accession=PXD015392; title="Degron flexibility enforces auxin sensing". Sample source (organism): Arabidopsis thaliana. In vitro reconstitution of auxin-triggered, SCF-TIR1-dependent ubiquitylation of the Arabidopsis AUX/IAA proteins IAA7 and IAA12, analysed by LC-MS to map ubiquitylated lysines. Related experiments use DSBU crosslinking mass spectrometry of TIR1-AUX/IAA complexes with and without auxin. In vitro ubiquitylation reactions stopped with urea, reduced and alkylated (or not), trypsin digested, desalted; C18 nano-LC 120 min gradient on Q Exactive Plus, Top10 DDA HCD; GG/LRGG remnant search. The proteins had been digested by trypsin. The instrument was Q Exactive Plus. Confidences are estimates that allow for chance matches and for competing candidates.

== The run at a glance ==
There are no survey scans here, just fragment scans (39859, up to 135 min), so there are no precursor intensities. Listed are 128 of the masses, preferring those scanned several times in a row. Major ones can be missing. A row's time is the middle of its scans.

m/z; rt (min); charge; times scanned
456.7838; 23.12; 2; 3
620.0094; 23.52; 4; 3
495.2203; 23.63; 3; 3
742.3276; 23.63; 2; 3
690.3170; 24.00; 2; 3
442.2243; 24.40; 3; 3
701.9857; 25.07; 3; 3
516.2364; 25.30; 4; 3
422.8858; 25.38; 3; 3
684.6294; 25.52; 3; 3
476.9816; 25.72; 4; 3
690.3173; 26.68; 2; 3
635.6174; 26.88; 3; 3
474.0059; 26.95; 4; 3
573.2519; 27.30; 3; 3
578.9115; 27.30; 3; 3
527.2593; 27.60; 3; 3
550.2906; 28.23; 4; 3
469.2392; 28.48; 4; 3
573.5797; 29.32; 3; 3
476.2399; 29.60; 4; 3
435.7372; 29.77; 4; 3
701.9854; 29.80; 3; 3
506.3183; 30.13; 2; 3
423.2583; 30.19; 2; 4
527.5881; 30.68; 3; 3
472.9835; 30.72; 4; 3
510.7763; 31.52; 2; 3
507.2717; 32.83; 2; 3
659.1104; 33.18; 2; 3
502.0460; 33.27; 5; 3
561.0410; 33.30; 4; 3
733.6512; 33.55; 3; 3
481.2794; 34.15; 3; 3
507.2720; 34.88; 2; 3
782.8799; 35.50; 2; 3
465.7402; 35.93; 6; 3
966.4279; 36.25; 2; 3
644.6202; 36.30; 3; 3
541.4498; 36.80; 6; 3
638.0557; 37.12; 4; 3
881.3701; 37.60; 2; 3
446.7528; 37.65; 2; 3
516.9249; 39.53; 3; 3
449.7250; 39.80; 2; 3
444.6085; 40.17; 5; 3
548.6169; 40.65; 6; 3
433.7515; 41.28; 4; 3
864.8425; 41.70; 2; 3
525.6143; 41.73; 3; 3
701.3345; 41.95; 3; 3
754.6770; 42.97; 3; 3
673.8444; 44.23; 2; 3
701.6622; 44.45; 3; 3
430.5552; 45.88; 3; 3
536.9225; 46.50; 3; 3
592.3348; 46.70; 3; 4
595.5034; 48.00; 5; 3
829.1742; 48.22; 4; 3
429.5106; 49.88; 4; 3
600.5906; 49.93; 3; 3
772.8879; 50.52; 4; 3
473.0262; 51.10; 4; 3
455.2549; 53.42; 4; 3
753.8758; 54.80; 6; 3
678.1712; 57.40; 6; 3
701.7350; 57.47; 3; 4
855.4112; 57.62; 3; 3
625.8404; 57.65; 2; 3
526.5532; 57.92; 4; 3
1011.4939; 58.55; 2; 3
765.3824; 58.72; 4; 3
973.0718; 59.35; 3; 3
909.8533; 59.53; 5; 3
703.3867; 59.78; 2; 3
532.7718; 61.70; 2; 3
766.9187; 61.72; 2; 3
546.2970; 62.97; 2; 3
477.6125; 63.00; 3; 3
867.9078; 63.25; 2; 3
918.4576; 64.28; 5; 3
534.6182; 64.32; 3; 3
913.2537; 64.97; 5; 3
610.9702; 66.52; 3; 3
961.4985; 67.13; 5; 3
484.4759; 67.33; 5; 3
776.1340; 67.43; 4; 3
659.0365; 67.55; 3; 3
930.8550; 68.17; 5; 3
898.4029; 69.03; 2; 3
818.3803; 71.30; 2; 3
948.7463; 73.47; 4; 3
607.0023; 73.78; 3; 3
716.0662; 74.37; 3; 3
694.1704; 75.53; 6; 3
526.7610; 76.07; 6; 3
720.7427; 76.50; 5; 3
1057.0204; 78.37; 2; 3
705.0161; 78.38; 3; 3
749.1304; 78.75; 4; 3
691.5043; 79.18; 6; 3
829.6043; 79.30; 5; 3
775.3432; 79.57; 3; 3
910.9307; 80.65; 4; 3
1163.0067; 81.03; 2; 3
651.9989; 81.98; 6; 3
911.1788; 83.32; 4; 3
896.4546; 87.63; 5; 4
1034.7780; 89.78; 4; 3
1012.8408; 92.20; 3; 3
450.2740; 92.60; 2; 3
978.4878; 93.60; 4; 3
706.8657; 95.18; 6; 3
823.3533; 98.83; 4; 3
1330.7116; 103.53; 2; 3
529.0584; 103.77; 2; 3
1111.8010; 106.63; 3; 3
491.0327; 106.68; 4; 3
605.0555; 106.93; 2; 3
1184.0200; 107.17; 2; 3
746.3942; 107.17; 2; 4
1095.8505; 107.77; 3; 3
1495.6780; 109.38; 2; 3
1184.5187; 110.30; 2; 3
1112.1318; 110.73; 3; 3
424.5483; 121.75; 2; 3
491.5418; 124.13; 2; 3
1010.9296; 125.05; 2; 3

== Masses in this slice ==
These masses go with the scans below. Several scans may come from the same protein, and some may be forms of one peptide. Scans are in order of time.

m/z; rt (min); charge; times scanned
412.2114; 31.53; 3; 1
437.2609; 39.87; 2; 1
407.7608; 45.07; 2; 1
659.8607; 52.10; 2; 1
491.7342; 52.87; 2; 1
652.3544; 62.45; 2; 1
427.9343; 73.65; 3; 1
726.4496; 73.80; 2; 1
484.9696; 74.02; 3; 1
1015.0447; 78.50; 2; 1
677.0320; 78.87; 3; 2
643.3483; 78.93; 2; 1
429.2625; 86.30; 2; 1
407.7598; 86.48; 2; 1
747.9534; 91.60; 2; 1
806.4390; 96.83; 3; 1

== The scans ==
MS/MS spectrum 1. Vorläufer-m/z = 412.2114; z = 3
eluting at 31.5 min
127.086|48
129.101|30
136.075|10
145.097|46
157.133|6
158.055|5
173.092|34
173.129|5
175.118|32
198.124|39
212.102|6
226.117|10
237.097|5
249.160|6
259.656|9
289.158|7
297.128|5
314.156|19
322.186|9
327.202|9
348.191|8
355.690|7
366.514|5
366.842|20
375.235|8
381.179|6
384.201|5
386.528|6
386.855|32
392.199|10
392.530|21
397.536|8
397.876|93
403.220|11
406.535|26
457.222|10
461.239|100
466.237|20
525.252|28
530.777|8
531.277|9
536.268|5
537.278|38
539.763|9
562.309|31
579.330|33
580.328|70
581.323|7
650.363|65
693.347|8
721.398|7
Annotation: 175.118 -> y1 +R, 322.186 -> y2 +F, 579.330 -> y4 +TR, 355.690 -> y5^2+ +M, 461.239 -> y7^2+ +PN, 158.055 -> b1 +(carb)-N, 314.156 -> b2 +R, 525.252 -> b4 +PN, 457.222 -> b7^2+ +MTR, 562.309 -> y4-17, 693.347 -> y5-17, 530.777 -> y8-17^2+, 297.128 -> b2-17, 406.535 -> p-17^3+, 531.277 -> y8-17^2+ M+1
Ranked matches:
- (carb)-NRPNMTRFR [85%]
Protein: Protein TRANSPORT INHIBITOR RESPONSE 1 (TIR1, Q570C0)

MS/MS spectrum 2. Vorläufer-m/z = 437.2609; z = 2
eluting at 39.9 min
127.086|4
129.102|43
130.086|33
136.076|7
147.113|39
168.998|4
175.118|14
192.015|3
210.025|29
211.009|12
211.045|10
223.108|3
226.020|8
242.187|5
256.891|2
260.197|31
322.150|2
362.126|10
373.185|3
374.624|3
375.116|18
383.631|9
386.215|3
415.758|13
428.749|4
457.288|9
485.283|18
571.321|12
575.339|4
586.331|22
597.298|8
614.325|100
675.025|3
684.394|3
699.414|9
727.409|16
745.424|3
Annotation: 147.113 -> y1 +K, 260.197 -> y2 +L, 575.339 -> y5 +SVE, 386.215 -> b3 +(carb)-VRS, 485.283 -> b4 +V, 614.325 -> b5 +E, 727.409 -> b6 +L, 129.102 -> y1-18, 130.086 -> y1-17, 242.187 -> y2-18, 597.298 -> b5-17, 457.288 -> a4, 586.331 -> a5, 699.414 -> a6, 428.749 -> p-17^2+
Ranked matches:
- (carb)-VRSVELK [90%]
Protein: Protein TRANSPORT INHIBITOR RESPONSE 1 (TIR1, Q570C0)

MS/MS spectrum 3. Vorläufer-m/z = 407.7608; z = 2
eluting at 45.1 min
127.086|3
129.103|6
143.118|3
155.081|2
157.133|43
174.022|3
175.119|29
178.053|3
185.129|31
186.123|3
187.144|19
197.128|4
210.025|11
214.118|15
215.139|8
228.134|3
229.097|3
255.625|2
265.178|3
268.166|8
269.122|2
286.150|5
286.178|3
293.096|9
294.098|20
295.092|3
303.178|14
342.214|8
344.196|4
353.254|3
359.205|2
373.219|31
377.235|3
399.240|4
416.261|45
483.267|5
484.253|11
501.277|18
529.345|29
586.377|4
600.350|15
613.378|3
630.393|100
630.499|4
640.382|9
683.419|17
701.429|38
Annotation: 175.119 -> y1 +R, 303.178 -> y2 +Q, 416.261 -> y3 +L, 529.345 -> y4 +L, 265.178 -> y4^2+, 630.393 -> y5 +T, 701.429 -> y6 +A, 185.129 -> b2 +LA, 286.178 -> b3 +T, 286.150 -> y2-17, 683.419 -> y6-18, 342.214 -> y6-18^2+, 268.166 -> b3-18, 157.133 -> a2, 187.144 -> internal TL-28, 197.128 -> internal TL-18, 215.139 -> internal TL
Ranked matches:
- LATLLQR [99%]
Protein: Protein TRANSPORT INHIBITOR RESPONSE 1 (TIR1, Q570C0)

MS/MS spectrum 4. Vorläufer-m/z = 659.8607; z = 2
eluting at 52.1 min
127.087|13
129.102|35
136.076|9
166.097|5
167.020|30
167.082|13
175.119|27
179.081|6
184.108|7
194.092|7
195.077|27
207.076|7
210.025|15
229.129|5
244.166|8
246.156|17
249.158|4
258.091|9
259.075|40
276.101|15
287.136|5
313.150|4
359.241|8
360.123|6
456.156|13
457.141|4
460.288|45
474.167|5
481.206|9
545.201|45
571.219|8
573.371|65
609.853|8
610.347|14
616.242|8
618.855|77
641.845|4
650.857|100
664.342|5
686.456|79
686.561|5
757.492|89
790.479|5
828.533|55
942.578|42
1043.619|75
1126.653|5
Annotation: 175.119 -> y1 +R, 246.156 -> y2 +A, 359.241 -> y3 +I, 460.288 -> y4 +T, 573.371 -> y5 +I, 686.456 -> y6 +L, 757.492 -> y7 +A, 828.533 -> y8 +A, 942.578 -> y9 +N, 1043.619 -> y10 +T, 276.101 -> b2 +QM(ox), 229.129 -> y2-17, 1126.653 -> y11-64, 258.091 -> b2-18, 259.075 -> b2-17, 313.150 -> b3-64, 360.123 -> b3-17, 474.167 -> b4-17, 545.201 -> b5-17, 616.242 -> b6-17, 650.857 -> p-18^2+, 287.136 -> internal TNA
Ranked matches:
- QM(ox)TNAALITIAR [99%]
Protein: Protein TRANSPORT INHIBITOR RESPONSE 1 (TIR1, Q570C0)

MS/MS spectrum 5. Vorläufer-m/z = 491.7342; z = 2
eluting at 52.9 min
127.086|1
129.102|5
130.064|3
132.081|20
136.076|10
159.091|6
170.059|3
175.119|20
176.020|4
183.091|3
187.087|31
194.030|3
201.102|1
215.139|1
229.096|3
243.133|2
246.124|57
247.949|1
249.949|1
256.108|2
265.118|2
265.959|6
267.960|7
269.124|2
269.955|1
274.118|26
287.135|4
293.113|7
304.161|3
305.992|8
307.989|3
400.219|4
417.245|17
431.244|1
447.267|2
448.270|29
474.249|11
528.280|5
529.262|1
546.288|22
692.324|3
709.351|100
Annotation: 175.119 -> y1 +R, 304.161 -> y2 +E, 417.245 -> y3 +I, 546.288 -> y4 +E, 709.351 -> y5 +Y, 274.118 -> b2 +SW, 287.135 -> y2-17, 400.219 -> y3-17, 528.280 -> y4-18, 529.262 -> y4-17, 692.324 -> y5-17, 256.108 -> b2-18, 246.124 -> a2, 215.139 -> internal EI-28, 243.133 -> internal EI, 265.118 -> internal YE-28, 293.113 -> internal YE, 136.076 -> imm. Y, 159.091 -> imm. W
Ranked matches:
- SWYEIER [99%]
Protein: Protein TRANSPORT INHIBITOR RESPONSE 1 (TIR1, Q570C0)

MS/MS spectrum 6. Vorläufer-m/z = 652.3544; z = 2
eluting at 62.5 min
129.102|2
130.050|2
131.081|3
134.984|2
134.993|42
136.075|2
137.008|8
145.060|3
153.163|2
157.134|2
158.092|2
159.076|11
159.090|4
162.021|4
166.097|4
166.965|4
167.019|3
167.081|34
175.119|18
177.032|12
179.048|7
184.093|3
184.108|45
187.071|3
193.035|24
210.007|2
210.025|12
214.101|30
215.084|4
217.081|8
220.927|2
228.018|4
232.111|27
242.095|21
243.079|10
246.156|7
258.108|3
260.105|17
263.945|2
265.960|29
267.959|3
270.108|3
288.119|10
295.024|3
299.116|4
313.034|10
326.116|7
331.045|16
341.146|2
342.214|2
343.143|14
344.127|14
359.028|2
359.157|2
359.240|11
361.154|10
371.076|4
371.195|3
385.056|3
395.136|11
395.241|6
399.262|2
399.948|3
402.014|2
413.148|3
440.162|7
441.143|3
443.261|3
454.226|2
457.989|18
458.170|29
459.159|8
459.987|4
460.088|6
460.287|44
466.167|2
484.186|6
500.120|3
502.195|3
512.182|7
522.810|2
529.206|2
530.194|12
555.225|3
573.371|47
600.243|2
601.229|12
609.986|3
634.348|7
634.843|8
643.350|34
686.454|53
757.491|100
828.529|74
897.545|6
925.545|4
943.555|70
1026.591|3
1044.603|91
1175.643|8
Relative to scan 4, the neutral mass is about 15.01 Da lighter. Recurring here: that scan's y1, y2, y3, y4, y5, y6, y7 and y8.
Annotation: 175.119 -> y1 +R, 246.156 -> y2 +A, 359.240 -> y3 +I, 460.287 -> y4 +T, 573.371 -> y5 +I, 686.454 -> y6 +L, 757.491 -> y7 +A, 828.529 -> y8 +A, 943.555 -> y9 +N(deam), 1044.603 -> y10 +T, 522.810 -> y10^2+, 1175.643 -> y11 +M, 260.105 -> b2 +QM, 361.154 -> b3 +T, 158.092 -> y1-17, 342.214 -> y3-17, 443.261 -> y4-17, 925.545 -> y9-18, 1026.591 -> y10-18, 242.095 -> b2-18, 243.079 -> b2-17, 343.143 -> b3-18, 344.127 -> b3-17, 458.170 -> b4-18, 529.206 -> b5-18, 530.194 -> b5-17, 600.243 -> b6-18, 601.229 -> b6-17, 232.111 -> a2, 643.350 -> p-18^2+, 159.076 -> internal N(deam)A-28, 187.071 -> internal N(deam)A, 217.081 -> internal TN(deam), 258.108 -> internal N(deam)AA, 270.108 -> internal TN(deam)A-18, 288.119 -> internal TN(deam)A, 359.157 -> internal TN(deam)AA, 371.195 -> internal N(deam)AAL, 399.262 -> internal ALIT
Ranked matches:
- QMTN(deam)AALITIAR [99%]
Protein: Protein TRANSPORT INHIBITOR RESPONSE 1 (TIR1, Q570C0)

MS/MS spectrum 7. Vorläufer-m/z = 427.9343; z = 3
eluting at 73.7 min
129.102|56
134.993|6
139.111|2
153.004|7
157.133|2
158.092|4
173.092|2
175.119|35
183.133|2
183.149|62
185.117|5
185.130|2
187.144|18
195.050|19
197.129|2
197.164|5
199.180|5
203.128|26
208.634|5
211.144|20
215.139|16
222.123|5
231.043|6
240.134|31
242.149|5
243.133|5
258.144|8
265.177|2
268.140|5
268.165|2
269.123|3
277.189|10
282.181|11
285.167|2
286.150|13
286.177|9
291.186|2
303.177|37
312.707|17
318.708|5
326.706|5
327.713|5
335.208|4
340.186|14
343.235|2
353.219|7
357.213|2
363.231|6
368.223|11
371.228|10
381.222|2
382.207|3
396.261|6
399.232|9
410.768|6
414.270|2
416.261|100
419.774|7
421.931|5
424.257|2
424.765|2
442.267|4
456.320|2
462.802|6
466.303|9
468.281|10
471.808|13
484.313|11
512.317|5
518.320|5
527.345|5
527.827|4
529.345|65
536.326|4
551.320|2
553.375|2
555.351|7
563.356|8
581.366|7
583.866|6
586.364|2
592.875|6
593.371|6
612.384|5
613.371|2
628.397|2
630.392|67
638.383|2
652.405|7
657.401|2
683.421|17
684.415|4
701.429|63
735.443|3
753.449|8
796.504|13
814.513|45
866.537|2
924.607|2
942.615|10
Compared with scan 3, this peptide measures about 467.27 Da heavier. The peaks in common include that scan's y1, y2, y3, y4, y4^2+, y5 and y6. Moved by the same mass: that scan's b2 to 652.405 (b6 here), b3 to 753.449 (b7 here).
Annotation: 175.119 -> y1 +R, 303.177 -> y2 +Q, 416.261 -> y3 +L, 208.634 -> y3^2+, 529.345 -> y4 +L, 265.177 -> y4^2+, 630.392 -> y5 +T, 701.429 -> y6 +A, 814.513 -> y7 +L, 942.615 -> y8 +K, 471.808 -> y8^2+, 536.326 -> y9^2+ +E, 592.875 -> y10^2+ +L, 211.144 -> b2 +PL, 340.186 -> b3 +E, 468.281 -> b4 +K, 581.366 -> b5 +L, 291.186 -> b5^2+, 652.405 -> b6 +A, 326.706 -> b6^2+, 753.449 -> b7 +T, 866.537 -> b8 +L, 158.092 -> y1-17, 285.167 -> y2-18, 286.150 -> y2-17, 399.232 -> y3-17, 512.317 -> y4-17, 612.384 -> y5-18, 613.371 -> y5-17, 683.421 -> y6-18, 796.504 -> y7-18, 462.802 -> y8-18^2+, 583.866 -> y10-18^2+, 563.356 -> b5-18, 282.181 -> b5-18^2+, 735.443 -> b7-18, 368.223 -> b7-18^2+, 424.765 -> b8-18^2+, 183.149 -> a2, 553.375 -> a5, 421.931 -> p-18^3+, 157.133 -> internal LA-28, 173.092 -> internal AT, 185.130 -> internal LA, 187.144 -> internal TL-28, 197.129 -> internal TL-18, 215.139 -> internal TL, 240.134 -> internal EK-18, 242.149 -> internal LQ, 243.133 -> internal LE, 258.144 -> internal EK, 268.165 -> internal LAT-18, 286.177 -> internal LAT, 353.219 -> internal LEK-18, 371.228 -> internal LEK, 414.270 -> internal KLAT, 442.267 -> internal EKLA, 484.313 -> internal LEKL, 593.371 -> y10^2+ M+1
Ranked matches:
- PLEKLATLLQR [99%]
Protein: Protein TRANSPORT INHIBITOR RESPONSE 1 (TIR1, Q570C0)

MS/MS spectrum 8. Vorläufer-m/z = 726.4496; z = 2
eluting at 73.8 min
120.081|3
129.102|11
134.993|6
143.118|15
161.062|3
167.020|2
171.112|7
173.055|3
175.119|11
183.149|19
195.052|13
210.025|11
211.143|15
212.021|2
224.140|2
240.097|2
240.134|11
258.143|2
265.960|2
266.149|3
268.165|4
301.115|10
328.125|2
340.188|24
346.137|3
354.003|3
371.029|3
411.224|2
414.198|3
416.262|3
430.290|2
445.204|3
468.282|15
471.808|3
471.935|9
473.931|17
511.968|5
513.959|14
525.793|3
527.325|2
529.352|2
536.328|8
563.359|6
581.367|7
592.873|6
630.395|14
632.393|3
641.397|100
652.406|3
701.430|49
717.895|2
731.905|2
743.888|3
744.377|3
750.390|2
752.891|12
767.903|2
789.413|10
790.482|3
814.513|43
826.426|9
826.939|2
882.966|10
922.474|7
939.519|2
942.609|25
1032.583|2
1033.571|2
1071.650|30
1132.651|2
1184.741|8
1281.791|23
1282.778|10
Compared with scan 7, the neutral mass is about 170.10 Da heavier. Recurring here: scan 7's y3, y5, y6, y7, y8, y8^2+, y9^2+ and y10^2+.
Annotation: 175.119 -> y1 +R, 416.262 -> y3 +LQ, 630.395 -> y5 +TL, 701.430 -> y6 +A, 814.513 -> y7 +L, 942.609 -> y8 +K, 471.808 -> y8^2+, 1071.650 -> y9 +E, 536.328 -> y9^2+, 1184.741 -> y10 +L, 592.873 -> y10^2+, 1281.791 -> y11 +P, 641.397 -> y11^2+, 171.112 -> b2 +AV, 268.165 -> b3 +P, 527.325 -> y9-18^2+, 632.393 -> y11-18^2+, 143.118 -> a2, 183.149 -> internal PL-28, 211.143 -> internal PL, 240.134 -> internal EK-18, 258.143 -> internal EK, 340.188 -> internal PLE, 468.282 -> internal PLEK, 581.367 -> internal PLEKL, 652.406 -> internal PLEKLA
Ranked matches:
- AVPLEKLATLLQR [99%]
Protein: Protein TRANSPORT INHIBITOR RESPONSE 1 (TIR1, Q570C0)

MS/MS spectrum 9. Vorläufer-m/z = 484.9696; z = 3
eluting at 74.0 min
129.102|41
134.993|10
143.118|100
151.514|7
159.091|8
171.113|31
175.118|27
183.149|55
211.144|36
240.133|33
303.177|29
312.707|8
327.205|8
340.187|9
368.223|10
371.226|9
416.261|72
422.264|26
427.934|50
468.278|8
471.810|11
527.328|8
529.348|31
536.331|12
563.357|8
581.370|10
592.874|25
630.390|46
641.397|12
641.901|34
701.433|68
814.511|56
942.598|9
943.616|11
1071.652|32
Annotation: 175.118 -> y1 +R, 303.177 -> y2 +Q, 416.261 -> y3 +L, 529.348 -> y4 +L, 630.390 -> y5 +T, 701.433 -> y6 +A, 814.511 -> y7 +L, 942.598 -> y8 +K, 471.810 -> y8^2+, 1071.652 -> y9 +E, 536.331 -> y9^2+, 592.874 -> y10^2+ +L, 641.397 -> y11^2+ +P, 427.934 -> y11^3+, 171.113 -> b2 +AV, 527.328 -> y9-18^2+, 143.118 -> a2, 183.149 -> internal PL-28, 211.144 -> internal PL, 340.187 -> internal PLE, 371.226 -> internal LEK, 468.278 -> internal PLEK, 581.370 -> internal PLEKL, 641.901 -> y11^2+ M+1
Ranked matches:
- AVPLEKLATLLQR via the M+1 peak [99%]
Protein: Protein TRANSPORT INHIBITOR RESPONSE 1 (TIR1, Q570C0)

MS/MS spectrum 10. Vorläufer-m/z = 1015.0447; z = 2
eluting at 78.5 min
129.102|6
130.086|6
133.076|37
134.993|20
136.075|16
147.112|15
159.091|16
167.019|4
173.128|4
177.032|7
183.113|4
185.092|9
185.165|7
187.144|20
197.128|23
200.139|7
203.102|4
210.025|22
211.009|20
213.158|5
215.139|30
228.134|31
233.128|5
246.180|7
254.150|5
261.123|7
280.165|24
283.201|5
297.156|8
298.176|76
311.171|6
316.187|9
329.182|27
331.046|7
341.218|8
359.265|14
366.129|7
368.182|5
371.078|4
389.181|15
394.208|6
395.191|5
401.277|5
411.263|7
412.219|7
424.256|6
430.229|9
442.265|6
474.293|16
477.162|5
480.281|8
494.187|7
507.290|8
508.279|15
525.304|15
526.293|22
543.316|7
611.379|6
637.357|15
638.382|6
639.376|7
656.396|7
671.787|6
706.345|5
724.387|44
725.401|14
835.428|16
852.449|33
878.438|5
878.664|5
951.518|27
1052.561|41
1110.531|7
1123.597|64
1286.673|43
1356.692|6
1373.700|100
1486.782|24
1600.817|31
Annotation: 147.112 -> y1 +K, 246.180 -> y2 +V, 359.265 -> y3 +L, 474.293 -> y4 +D, 637.357 -> y5 +Y, 724.387 -> y6 +S, 852.449 -> y7 +Q, 951.518 -> y8 +V, 1052.561 -> y9 +T, 1123.597 -> y10 +A, 1286.673 -> y11 +Y, 1373.700 -> y12 +S, 1486.782 -> y13 +L, 1600.817 -> y14 +N, 215.139 -> b2 +LT, 316.187 -> b3 +T, 543.316 -> b5 +LN, 656.396 -> b6 +L, 129.102 -> y1-18, 130.086 -> y1-17, 835.428 -> y7-17, 1356.692 -> y12-17, 197.128 -> b2-18, 298.176 -> b3-18, 411.263 -> b4-18, 525.304 -> b5-18, 526.293 -> b5-17, 638.382 -> b6-18, 639.376 -> b6-17, 187.144 -> a2, 185.092 -> internal TT-18, 185.165 -> internal LV-28, 200.139 -> internal LN-28, 203.102 -> internal TT, 213.158 -> internal LV, 228.134 -> internal LN, 311.171 -> internal TLN-18, 329.182 -> internal TLN, 341.218 -> internal LNL, 366.129 -> internal SYD, 430.229 -> internal TTLN, 442.265 -> internal TLNL, 494.187 -> internal QSYD, 136.075 -> imm. Y
Ranked matches:
- LTTLNLSYATVQSYDLVK [99%]
Protein: Protein TRANSPORT INHIBITOR RESPONSE 1 (TIR1, Q570C0)

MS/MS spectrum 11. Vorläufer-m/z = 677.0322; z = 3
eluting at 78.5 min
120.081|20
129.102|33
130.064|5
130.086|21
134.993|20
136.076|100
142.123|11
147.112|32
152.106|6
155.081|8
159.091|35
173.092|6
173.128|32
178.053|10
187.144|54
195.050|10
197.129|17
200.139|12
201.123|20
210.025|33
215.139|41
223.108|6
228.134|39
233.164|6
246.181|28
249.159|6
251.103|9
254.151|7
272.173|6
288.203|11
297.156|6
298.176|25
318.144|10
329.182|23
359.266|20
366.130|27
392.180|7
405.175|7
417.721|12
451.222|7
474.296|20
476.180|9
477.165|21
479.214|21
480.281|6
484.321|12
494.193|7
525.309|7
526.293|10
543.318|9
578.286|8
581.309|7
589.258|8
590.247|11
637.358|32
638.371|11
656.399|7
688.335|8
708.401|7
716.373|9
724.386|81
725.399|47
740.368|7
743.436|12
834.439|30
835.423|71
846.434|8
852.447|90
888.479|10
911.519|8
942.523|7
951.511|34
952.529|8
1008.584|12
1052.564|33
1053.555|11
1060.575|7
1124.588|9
The same neutral mass as scan 10, at another charge and at about the same time. Shared peaks include scan 10's y2, y3, y4, y5, y6, y7, y8 and y9.
Annotation: 147.112 -> y1 +K, 246.181 -> y2 +V, 359.266 -> y3 +L, 474.296 -> y4 +D, 637.358 -> y5 +Y, 724.386 -> y6 +S, 852.447 -> y7 +Q, 951.511 -> y8 +V, 1052.564 -> y9 +T, 215.139 -> b2 +LT, 543.318 -> b5 +TLN, 656.399 -> b6 +L, 743.436 -> b7 +S, 129.102 -> y1-18, 130.086 -> y1-17, 834.439 -> y7-18, 835.423 -> y7-17, 417.721 -> y7-18^2+, 197.129 -> b2-18, 298.176 -> b3-18, 525.309 -> b5-18, 526.293 -> b5-17, 888.479 -> b8-18, 1060.575 -> b10-18, 187.144 -> a2, 155.081 -> internal AT-18, 173.092 -> internal AT, 173.128 -> internal LS-28, 200.139 -> internal LN-28, 201.123 -> internal LS, 223.108 -> internal SY-28, 228.134 -> internal LN, 251.103 -> internal SY, 329.182 -> internal TLN, 366.130 -> internal SYD, 392.180 -> internal YDL, 479.214 -> internal SYDL, 494.193 -> internal QSYD, 136.076 -> imm. Y
Ranked matches:
- LTTLNLSYATVQSYDLVK [99%]
Protein: Protein TRANSPORT INHIBITOR RESPONSE 1 (TIR1, Q570C0)

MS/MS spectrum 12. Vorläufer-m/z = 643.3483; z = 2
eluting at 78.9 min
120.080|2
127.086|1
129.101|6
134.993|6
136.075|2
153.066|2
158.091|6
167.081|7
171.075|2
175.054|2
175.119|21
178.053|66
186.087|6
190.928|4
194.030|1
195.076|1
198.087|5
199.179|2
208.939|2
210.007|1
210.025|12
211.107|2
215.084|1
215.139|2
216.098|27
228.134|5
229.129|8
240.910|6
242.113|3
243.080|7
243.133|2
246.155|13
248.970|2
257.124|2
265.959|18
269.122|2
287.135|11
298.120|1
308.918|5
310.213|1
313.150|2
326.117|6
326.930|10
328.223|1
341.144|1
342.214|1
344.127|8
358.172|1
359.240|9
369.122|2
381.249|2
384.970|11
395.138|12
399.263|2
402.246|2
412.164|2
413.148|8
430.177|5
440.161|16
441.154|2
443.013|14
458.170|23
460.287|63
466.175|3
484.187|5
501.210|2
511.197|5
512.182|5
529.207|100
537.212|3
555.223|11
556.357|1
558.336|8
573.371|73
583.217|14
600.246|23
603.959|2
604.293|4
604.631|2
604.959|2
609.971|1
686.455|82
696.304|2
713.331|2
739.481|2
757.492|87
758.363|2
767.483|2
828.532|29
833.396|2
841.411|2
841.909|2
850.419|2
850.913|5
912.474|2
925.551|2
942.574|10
Compared with scan 6, this peptide measures about 18.01 Da lighter. Recurring here: scan 6's y1, y2, y3, y4, y5, y6, y7 and y8.
Annotation: 175.119 -> y1 +R, 246.155 -> y2 +A, 359.240 -> y3 +I, 460.287 -> y4 +T, 573.371 -> y5 +I, 686.455 -> y6 +L, 757.492 -> y7 +A, 828.532 -> y8 +A, 942.574 -> y9 +N, 243.080 -> b2 +(pyro)-QM, 344.127 -> b3 +T, 458.170 -> b4 +N, 529.207 -> b5 +A, 600.246 -> b6 +A, 713.331 -> b7 +L, 158.091 -> y1-17, 229.129 -> y2-17, 342.214 -> y3-17, 739.481 -> y7-18, 925.551 -> y9-17, 326.117 -> b3-18, 440.161 -> b4-18, 511.197 -> b5-18, 512.182 -> b5-17, 583.217 -> b6-17, 696.304 -> b7-17, 215.084 -> a2, 430.177 -> a4, 501.210 -> a5, 186.087 -> internal NA, 198.087 -> internal TN-18, 215.139 -> internal IT, 216.098 -> internal TN, 257.124 -> internal NAA, 269.122 -> internal TNA-18, 287.135 -> internal TNA, 310.213 -> internal LIT-18, 328.223 -> internal LIT, 358.172 -> internal TNAA, 399.263 -> internal ALIT
Ranked matches:
- (pyro)-QMTNAALITIAR [99%]
Protein: Protein TRANSPORT INHIBITOR RESPONSE 1 (TIR1, Q570C0)

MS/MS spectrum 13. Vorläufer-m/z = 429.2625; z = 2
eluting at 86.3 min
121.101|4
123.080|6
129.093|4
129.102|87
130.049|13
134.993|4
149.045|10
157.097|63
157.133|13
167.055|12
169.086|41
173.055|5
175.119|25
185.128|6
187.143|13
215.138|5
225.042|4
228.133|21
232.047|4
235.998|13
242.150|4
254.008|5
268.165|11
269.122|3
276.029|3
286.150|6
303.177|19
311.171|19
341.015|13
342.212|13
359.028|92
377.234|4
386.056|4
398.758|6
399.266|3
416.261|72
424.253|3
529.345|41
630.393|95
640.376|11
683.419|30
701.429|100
Relative to scan 3, the neutral mass is about 43.00 Da heavier. Recurring here: that scan's y1, y2, y3, y4, y5 and y6. Moved by the same mass: that scan's b2 to 228.133.
Annotation: 175.119 -> y1 +R, 303.177 -> y2 +Q, 416.261 -> y3 +L, 529.345 -> y4 +L, 630.393 -> y5 +T, 701.429 -> y6 +A, 157.097 -> b1 +(carb)-L, 228.133 -> b2 +A, 286.150 -> y2-17, 342.212 -> y6-18^2+, 311.171 -> b3-18, 424.253 -> b4-18, 129.102 -> a1, 187.143 -> internal TL-28, 215.138 -> internal TL, 242.150 -> internal LQ
Ranked matches:
- (carb)-LATLLQR [85%]
Protein: Protein TRANSPORT INHIBITOR RESPONSE 1 (TIR1, Q570C0)

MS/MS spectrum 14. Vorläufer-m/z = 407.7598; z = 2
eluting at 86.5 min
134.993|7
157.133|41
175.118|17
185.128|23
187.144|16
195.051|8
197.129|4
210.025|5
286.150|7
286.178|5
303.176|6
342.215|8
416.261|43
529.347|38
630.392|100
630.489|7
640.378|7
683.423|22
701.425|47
Same precursor as scan 3, but 41 min later. Shared peaks include that scan's b2, b3, y1, y2, y3, y4, y5 and y6.
Annotation: 175.118 -> y1 +R, 303.176 -> y2 +Q, 416.261 -> y3 +L, 529.347 -> y4 +L, 630.392 -> y5 +T, 701.425 -> y6 +A, 185.128 -> b2 +LA, 286.178 -> b3 +T, 286.150 -> y2-17, 683.423 -> y6-18, 342.215 -> y6-18^2+, 157.133 -> a2
Ranked matches:
- LATLLQR [99%]
Protein: Protein TRANSPORT INHIBITOR RESPONSE 1 (TIR1, Q570C0)

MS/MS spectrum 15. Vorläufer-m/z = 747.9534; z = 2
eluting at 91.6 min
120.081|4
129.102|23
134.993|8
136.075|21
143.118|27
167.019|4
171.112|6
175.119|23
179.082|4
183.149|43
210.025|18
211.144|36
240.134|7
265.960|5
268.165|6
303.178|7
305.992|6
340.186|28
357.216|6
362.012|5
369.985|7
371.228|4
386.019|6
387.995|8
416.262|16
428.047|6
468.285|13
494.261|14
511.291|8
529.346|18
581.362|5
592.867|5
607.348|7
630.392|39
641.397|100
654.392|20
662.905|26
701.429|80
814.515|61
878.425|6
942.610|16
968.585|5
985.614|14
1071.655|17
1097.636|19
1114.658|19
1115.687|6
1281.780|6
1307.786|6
Relative to scan 8, the neutral mass is about 43.01 Da heavier. The peaks in common include that scan's b2, b3, y1, y3, y5, y6 and y7. Moved by the same mass, divided by the ion's charge: that scan's y8 to 985.614, y9 to 1114.658, y11^2+ to 662.905.
Annotation: 175.119 -> y1 +R, 303.178 -> y2 +Q, 416.262 -> y3 +L, 529.346 -> y4 +L, 630.392 -> y5 +T, 701.429 -> y6 +A, 814.515 -> y7 +L, 985.614 -> y8 +K(carb), 1114.658 -> y9 +E, 662.905 -> y11^2+ +PL, 171.112 -> b2 +AV, 268.165 -> b3 +P, 968.585 -> y8-17, 1097.636 -> y9-17, 654.392 -> y11-17^2+, 143.118 -> a2, 183.149 -> internal PL-28, 211.144 -> internal PL, 340.186 -> internal PLE, 511.291 -> internal PLEK(carb)
Ranked matches:
- AVPLEK(carb)LATLLQR [85%]
Protein: Protein TRANSPORT INHIBITOR RESPONSE 1 (TIR1, Q570C0)

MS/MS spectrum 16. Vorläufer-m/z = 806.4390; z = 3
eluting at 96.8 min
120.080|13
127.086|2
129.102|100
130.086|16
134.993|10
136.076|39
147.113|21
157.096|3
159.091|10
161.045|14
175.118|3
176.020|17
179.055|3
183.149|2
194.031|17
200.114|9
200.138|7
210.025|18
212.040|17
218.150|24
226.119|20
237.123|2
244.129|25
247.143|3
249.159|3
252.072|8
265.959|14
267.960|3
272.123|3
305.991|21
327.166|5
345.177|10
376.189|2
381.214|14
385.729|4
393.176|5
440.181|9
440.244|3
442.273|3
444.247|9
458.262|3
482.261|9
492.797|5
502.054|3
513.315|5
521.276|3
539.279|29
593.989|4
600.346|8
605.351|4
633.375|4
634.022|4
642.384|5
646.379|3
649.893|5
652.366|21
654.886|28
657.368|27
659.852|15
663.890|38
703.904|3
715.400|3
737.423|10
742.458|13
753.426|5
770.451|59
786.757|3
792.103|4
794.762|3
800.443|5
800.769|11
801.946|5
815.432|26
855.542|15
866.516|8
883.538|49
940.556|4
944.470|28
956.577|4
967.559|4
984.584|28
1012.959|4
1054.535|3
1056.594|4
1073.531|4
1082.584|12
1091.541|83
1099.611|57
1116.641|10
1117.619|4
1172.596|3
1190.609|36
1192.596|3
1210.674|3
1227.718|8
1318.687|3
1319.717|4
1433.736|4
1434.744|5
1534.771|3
Annotation: 147.113 -> y1 +K, 218.150 -> y2 +A, 381.214 -> y3 +Y, 482.261 -> y4 +T, 539.279 -> y5 +G, 652.366 -> y6 +I, 815.432 -> y7 +Y, 944.470 -> y8 +E, 1091.541 -> y9 +F, 1190.609 -> y10 +V, 659.852 -> y11^2+ +K, 1433.736 -> y12 +D, 1534.771 -> y13 +T, 200.114 -> b1 +(carb)-R, 513.315 -> b4 +LSL, 600.346 -> b5 +S, 657.368 -> b6 +G, 770.451 -> b7 +L, 385.729 -> b7^2+, 883.538 -> b8 +L, 442.273 -> b8^2+, 984.584 -> b9 +T, 492.797 -> b9^2+, 1099.611 -> b10 +D, 663.890 -> b12^2+ +KV, 737.423 -> b13^2+ +F, 801.946 -> b14^2+ +E, 129.102 -> y1-18, 130.086 -> y1-17, 200.138 -> y2-18, 521.276 -> y5-18, 1073.531 -> y9-18, 1172.596 -> y10-18, 753.426 -> b7-17, 866.516 -> b8-17, 967.559 -> b9-17, 1082.584 -> b10-17, 1210.674 -> b11-17, 605.351 -> b11-18^2+, 654.886 -> b12-18^2+, 742.458 -> a7, 855.542 -> a8, 800.443 -> p-18^3+, 800.769 -> p-17^3+, 244.129 -> internal DK, 247.143 -> internal VF, 327.166 -> internal TDK-18, 345.177 -> internal TDK, 376.189 -> internal VFE, 393.176 -> internal GTYA, 440.181 -> internal FEY, 444.247 -> internal TDKV, 458.262 -> internal LTDK, 120.080 -> imm. F, 136.076 -> imm. Y, 1434.744 -> y12 M+1
Ranked matches:
- (carb)-RLSLSGLLTDKVFEYIGTYAK [45%]
Protein: Protein TRANSPORT INHIBITOR RESPONSE 1 (TIR1, Q570C0), if the peptide is right

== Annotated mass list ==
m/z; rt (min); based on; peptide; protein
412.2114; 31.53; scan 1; (carb)-NRPNMTRFR; TIR1
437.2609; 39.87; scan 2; (carb)-VRSVELK; TIR1
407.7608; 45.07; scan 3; LATLLQR; TIR1
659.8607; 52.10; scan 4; QM(ox)TNAALITIAR; TIR1
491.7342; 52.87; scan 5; SWYEIER; TIR1
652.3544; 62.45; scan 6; QMTN(deam)AALITIAR; TIR1
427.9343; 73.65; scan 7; PLEKLATLLQR; TIR1
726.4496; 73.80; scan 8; AVPLEKLATLLQR; TIR1
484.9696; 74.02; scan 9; AVPLEKLATLLQR via the M+1 peak; TIR1
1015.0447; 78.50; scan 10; LTTLNLSYATVQSYDLVK; TIR1
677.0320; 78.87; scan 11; LTTLNLSYATVQSYDLVK; TIR1
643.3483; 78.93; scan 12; (pyro)-QMTNAALITIAR; TIR1
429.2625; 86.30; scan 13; (carb)-LATLLQR; TIR1
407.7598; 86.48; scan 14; LATLLQR; TIR1
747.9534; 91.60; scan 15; AVPLEK(carb)LATLLQR; TIR1
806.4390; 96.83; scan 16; (carb)-RLSLSGLLTDKVFEYIGTYAK (only a guess); TIR1, if the peptide is right

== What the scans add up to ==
- Scans 1, 2, 3, 4, 5, 6, 7, 8, 9, 10, 11, 12, 13, 14 and 15: 8 peptides of Protein TRANSPORT INHIBITOR RESPONSE 1 (TIR1, Q570C0). These scans cover residues 36-42, 68-74, 221-233, 291-308 and 383-403 of its 594 residues. Scan 16 may belong here too.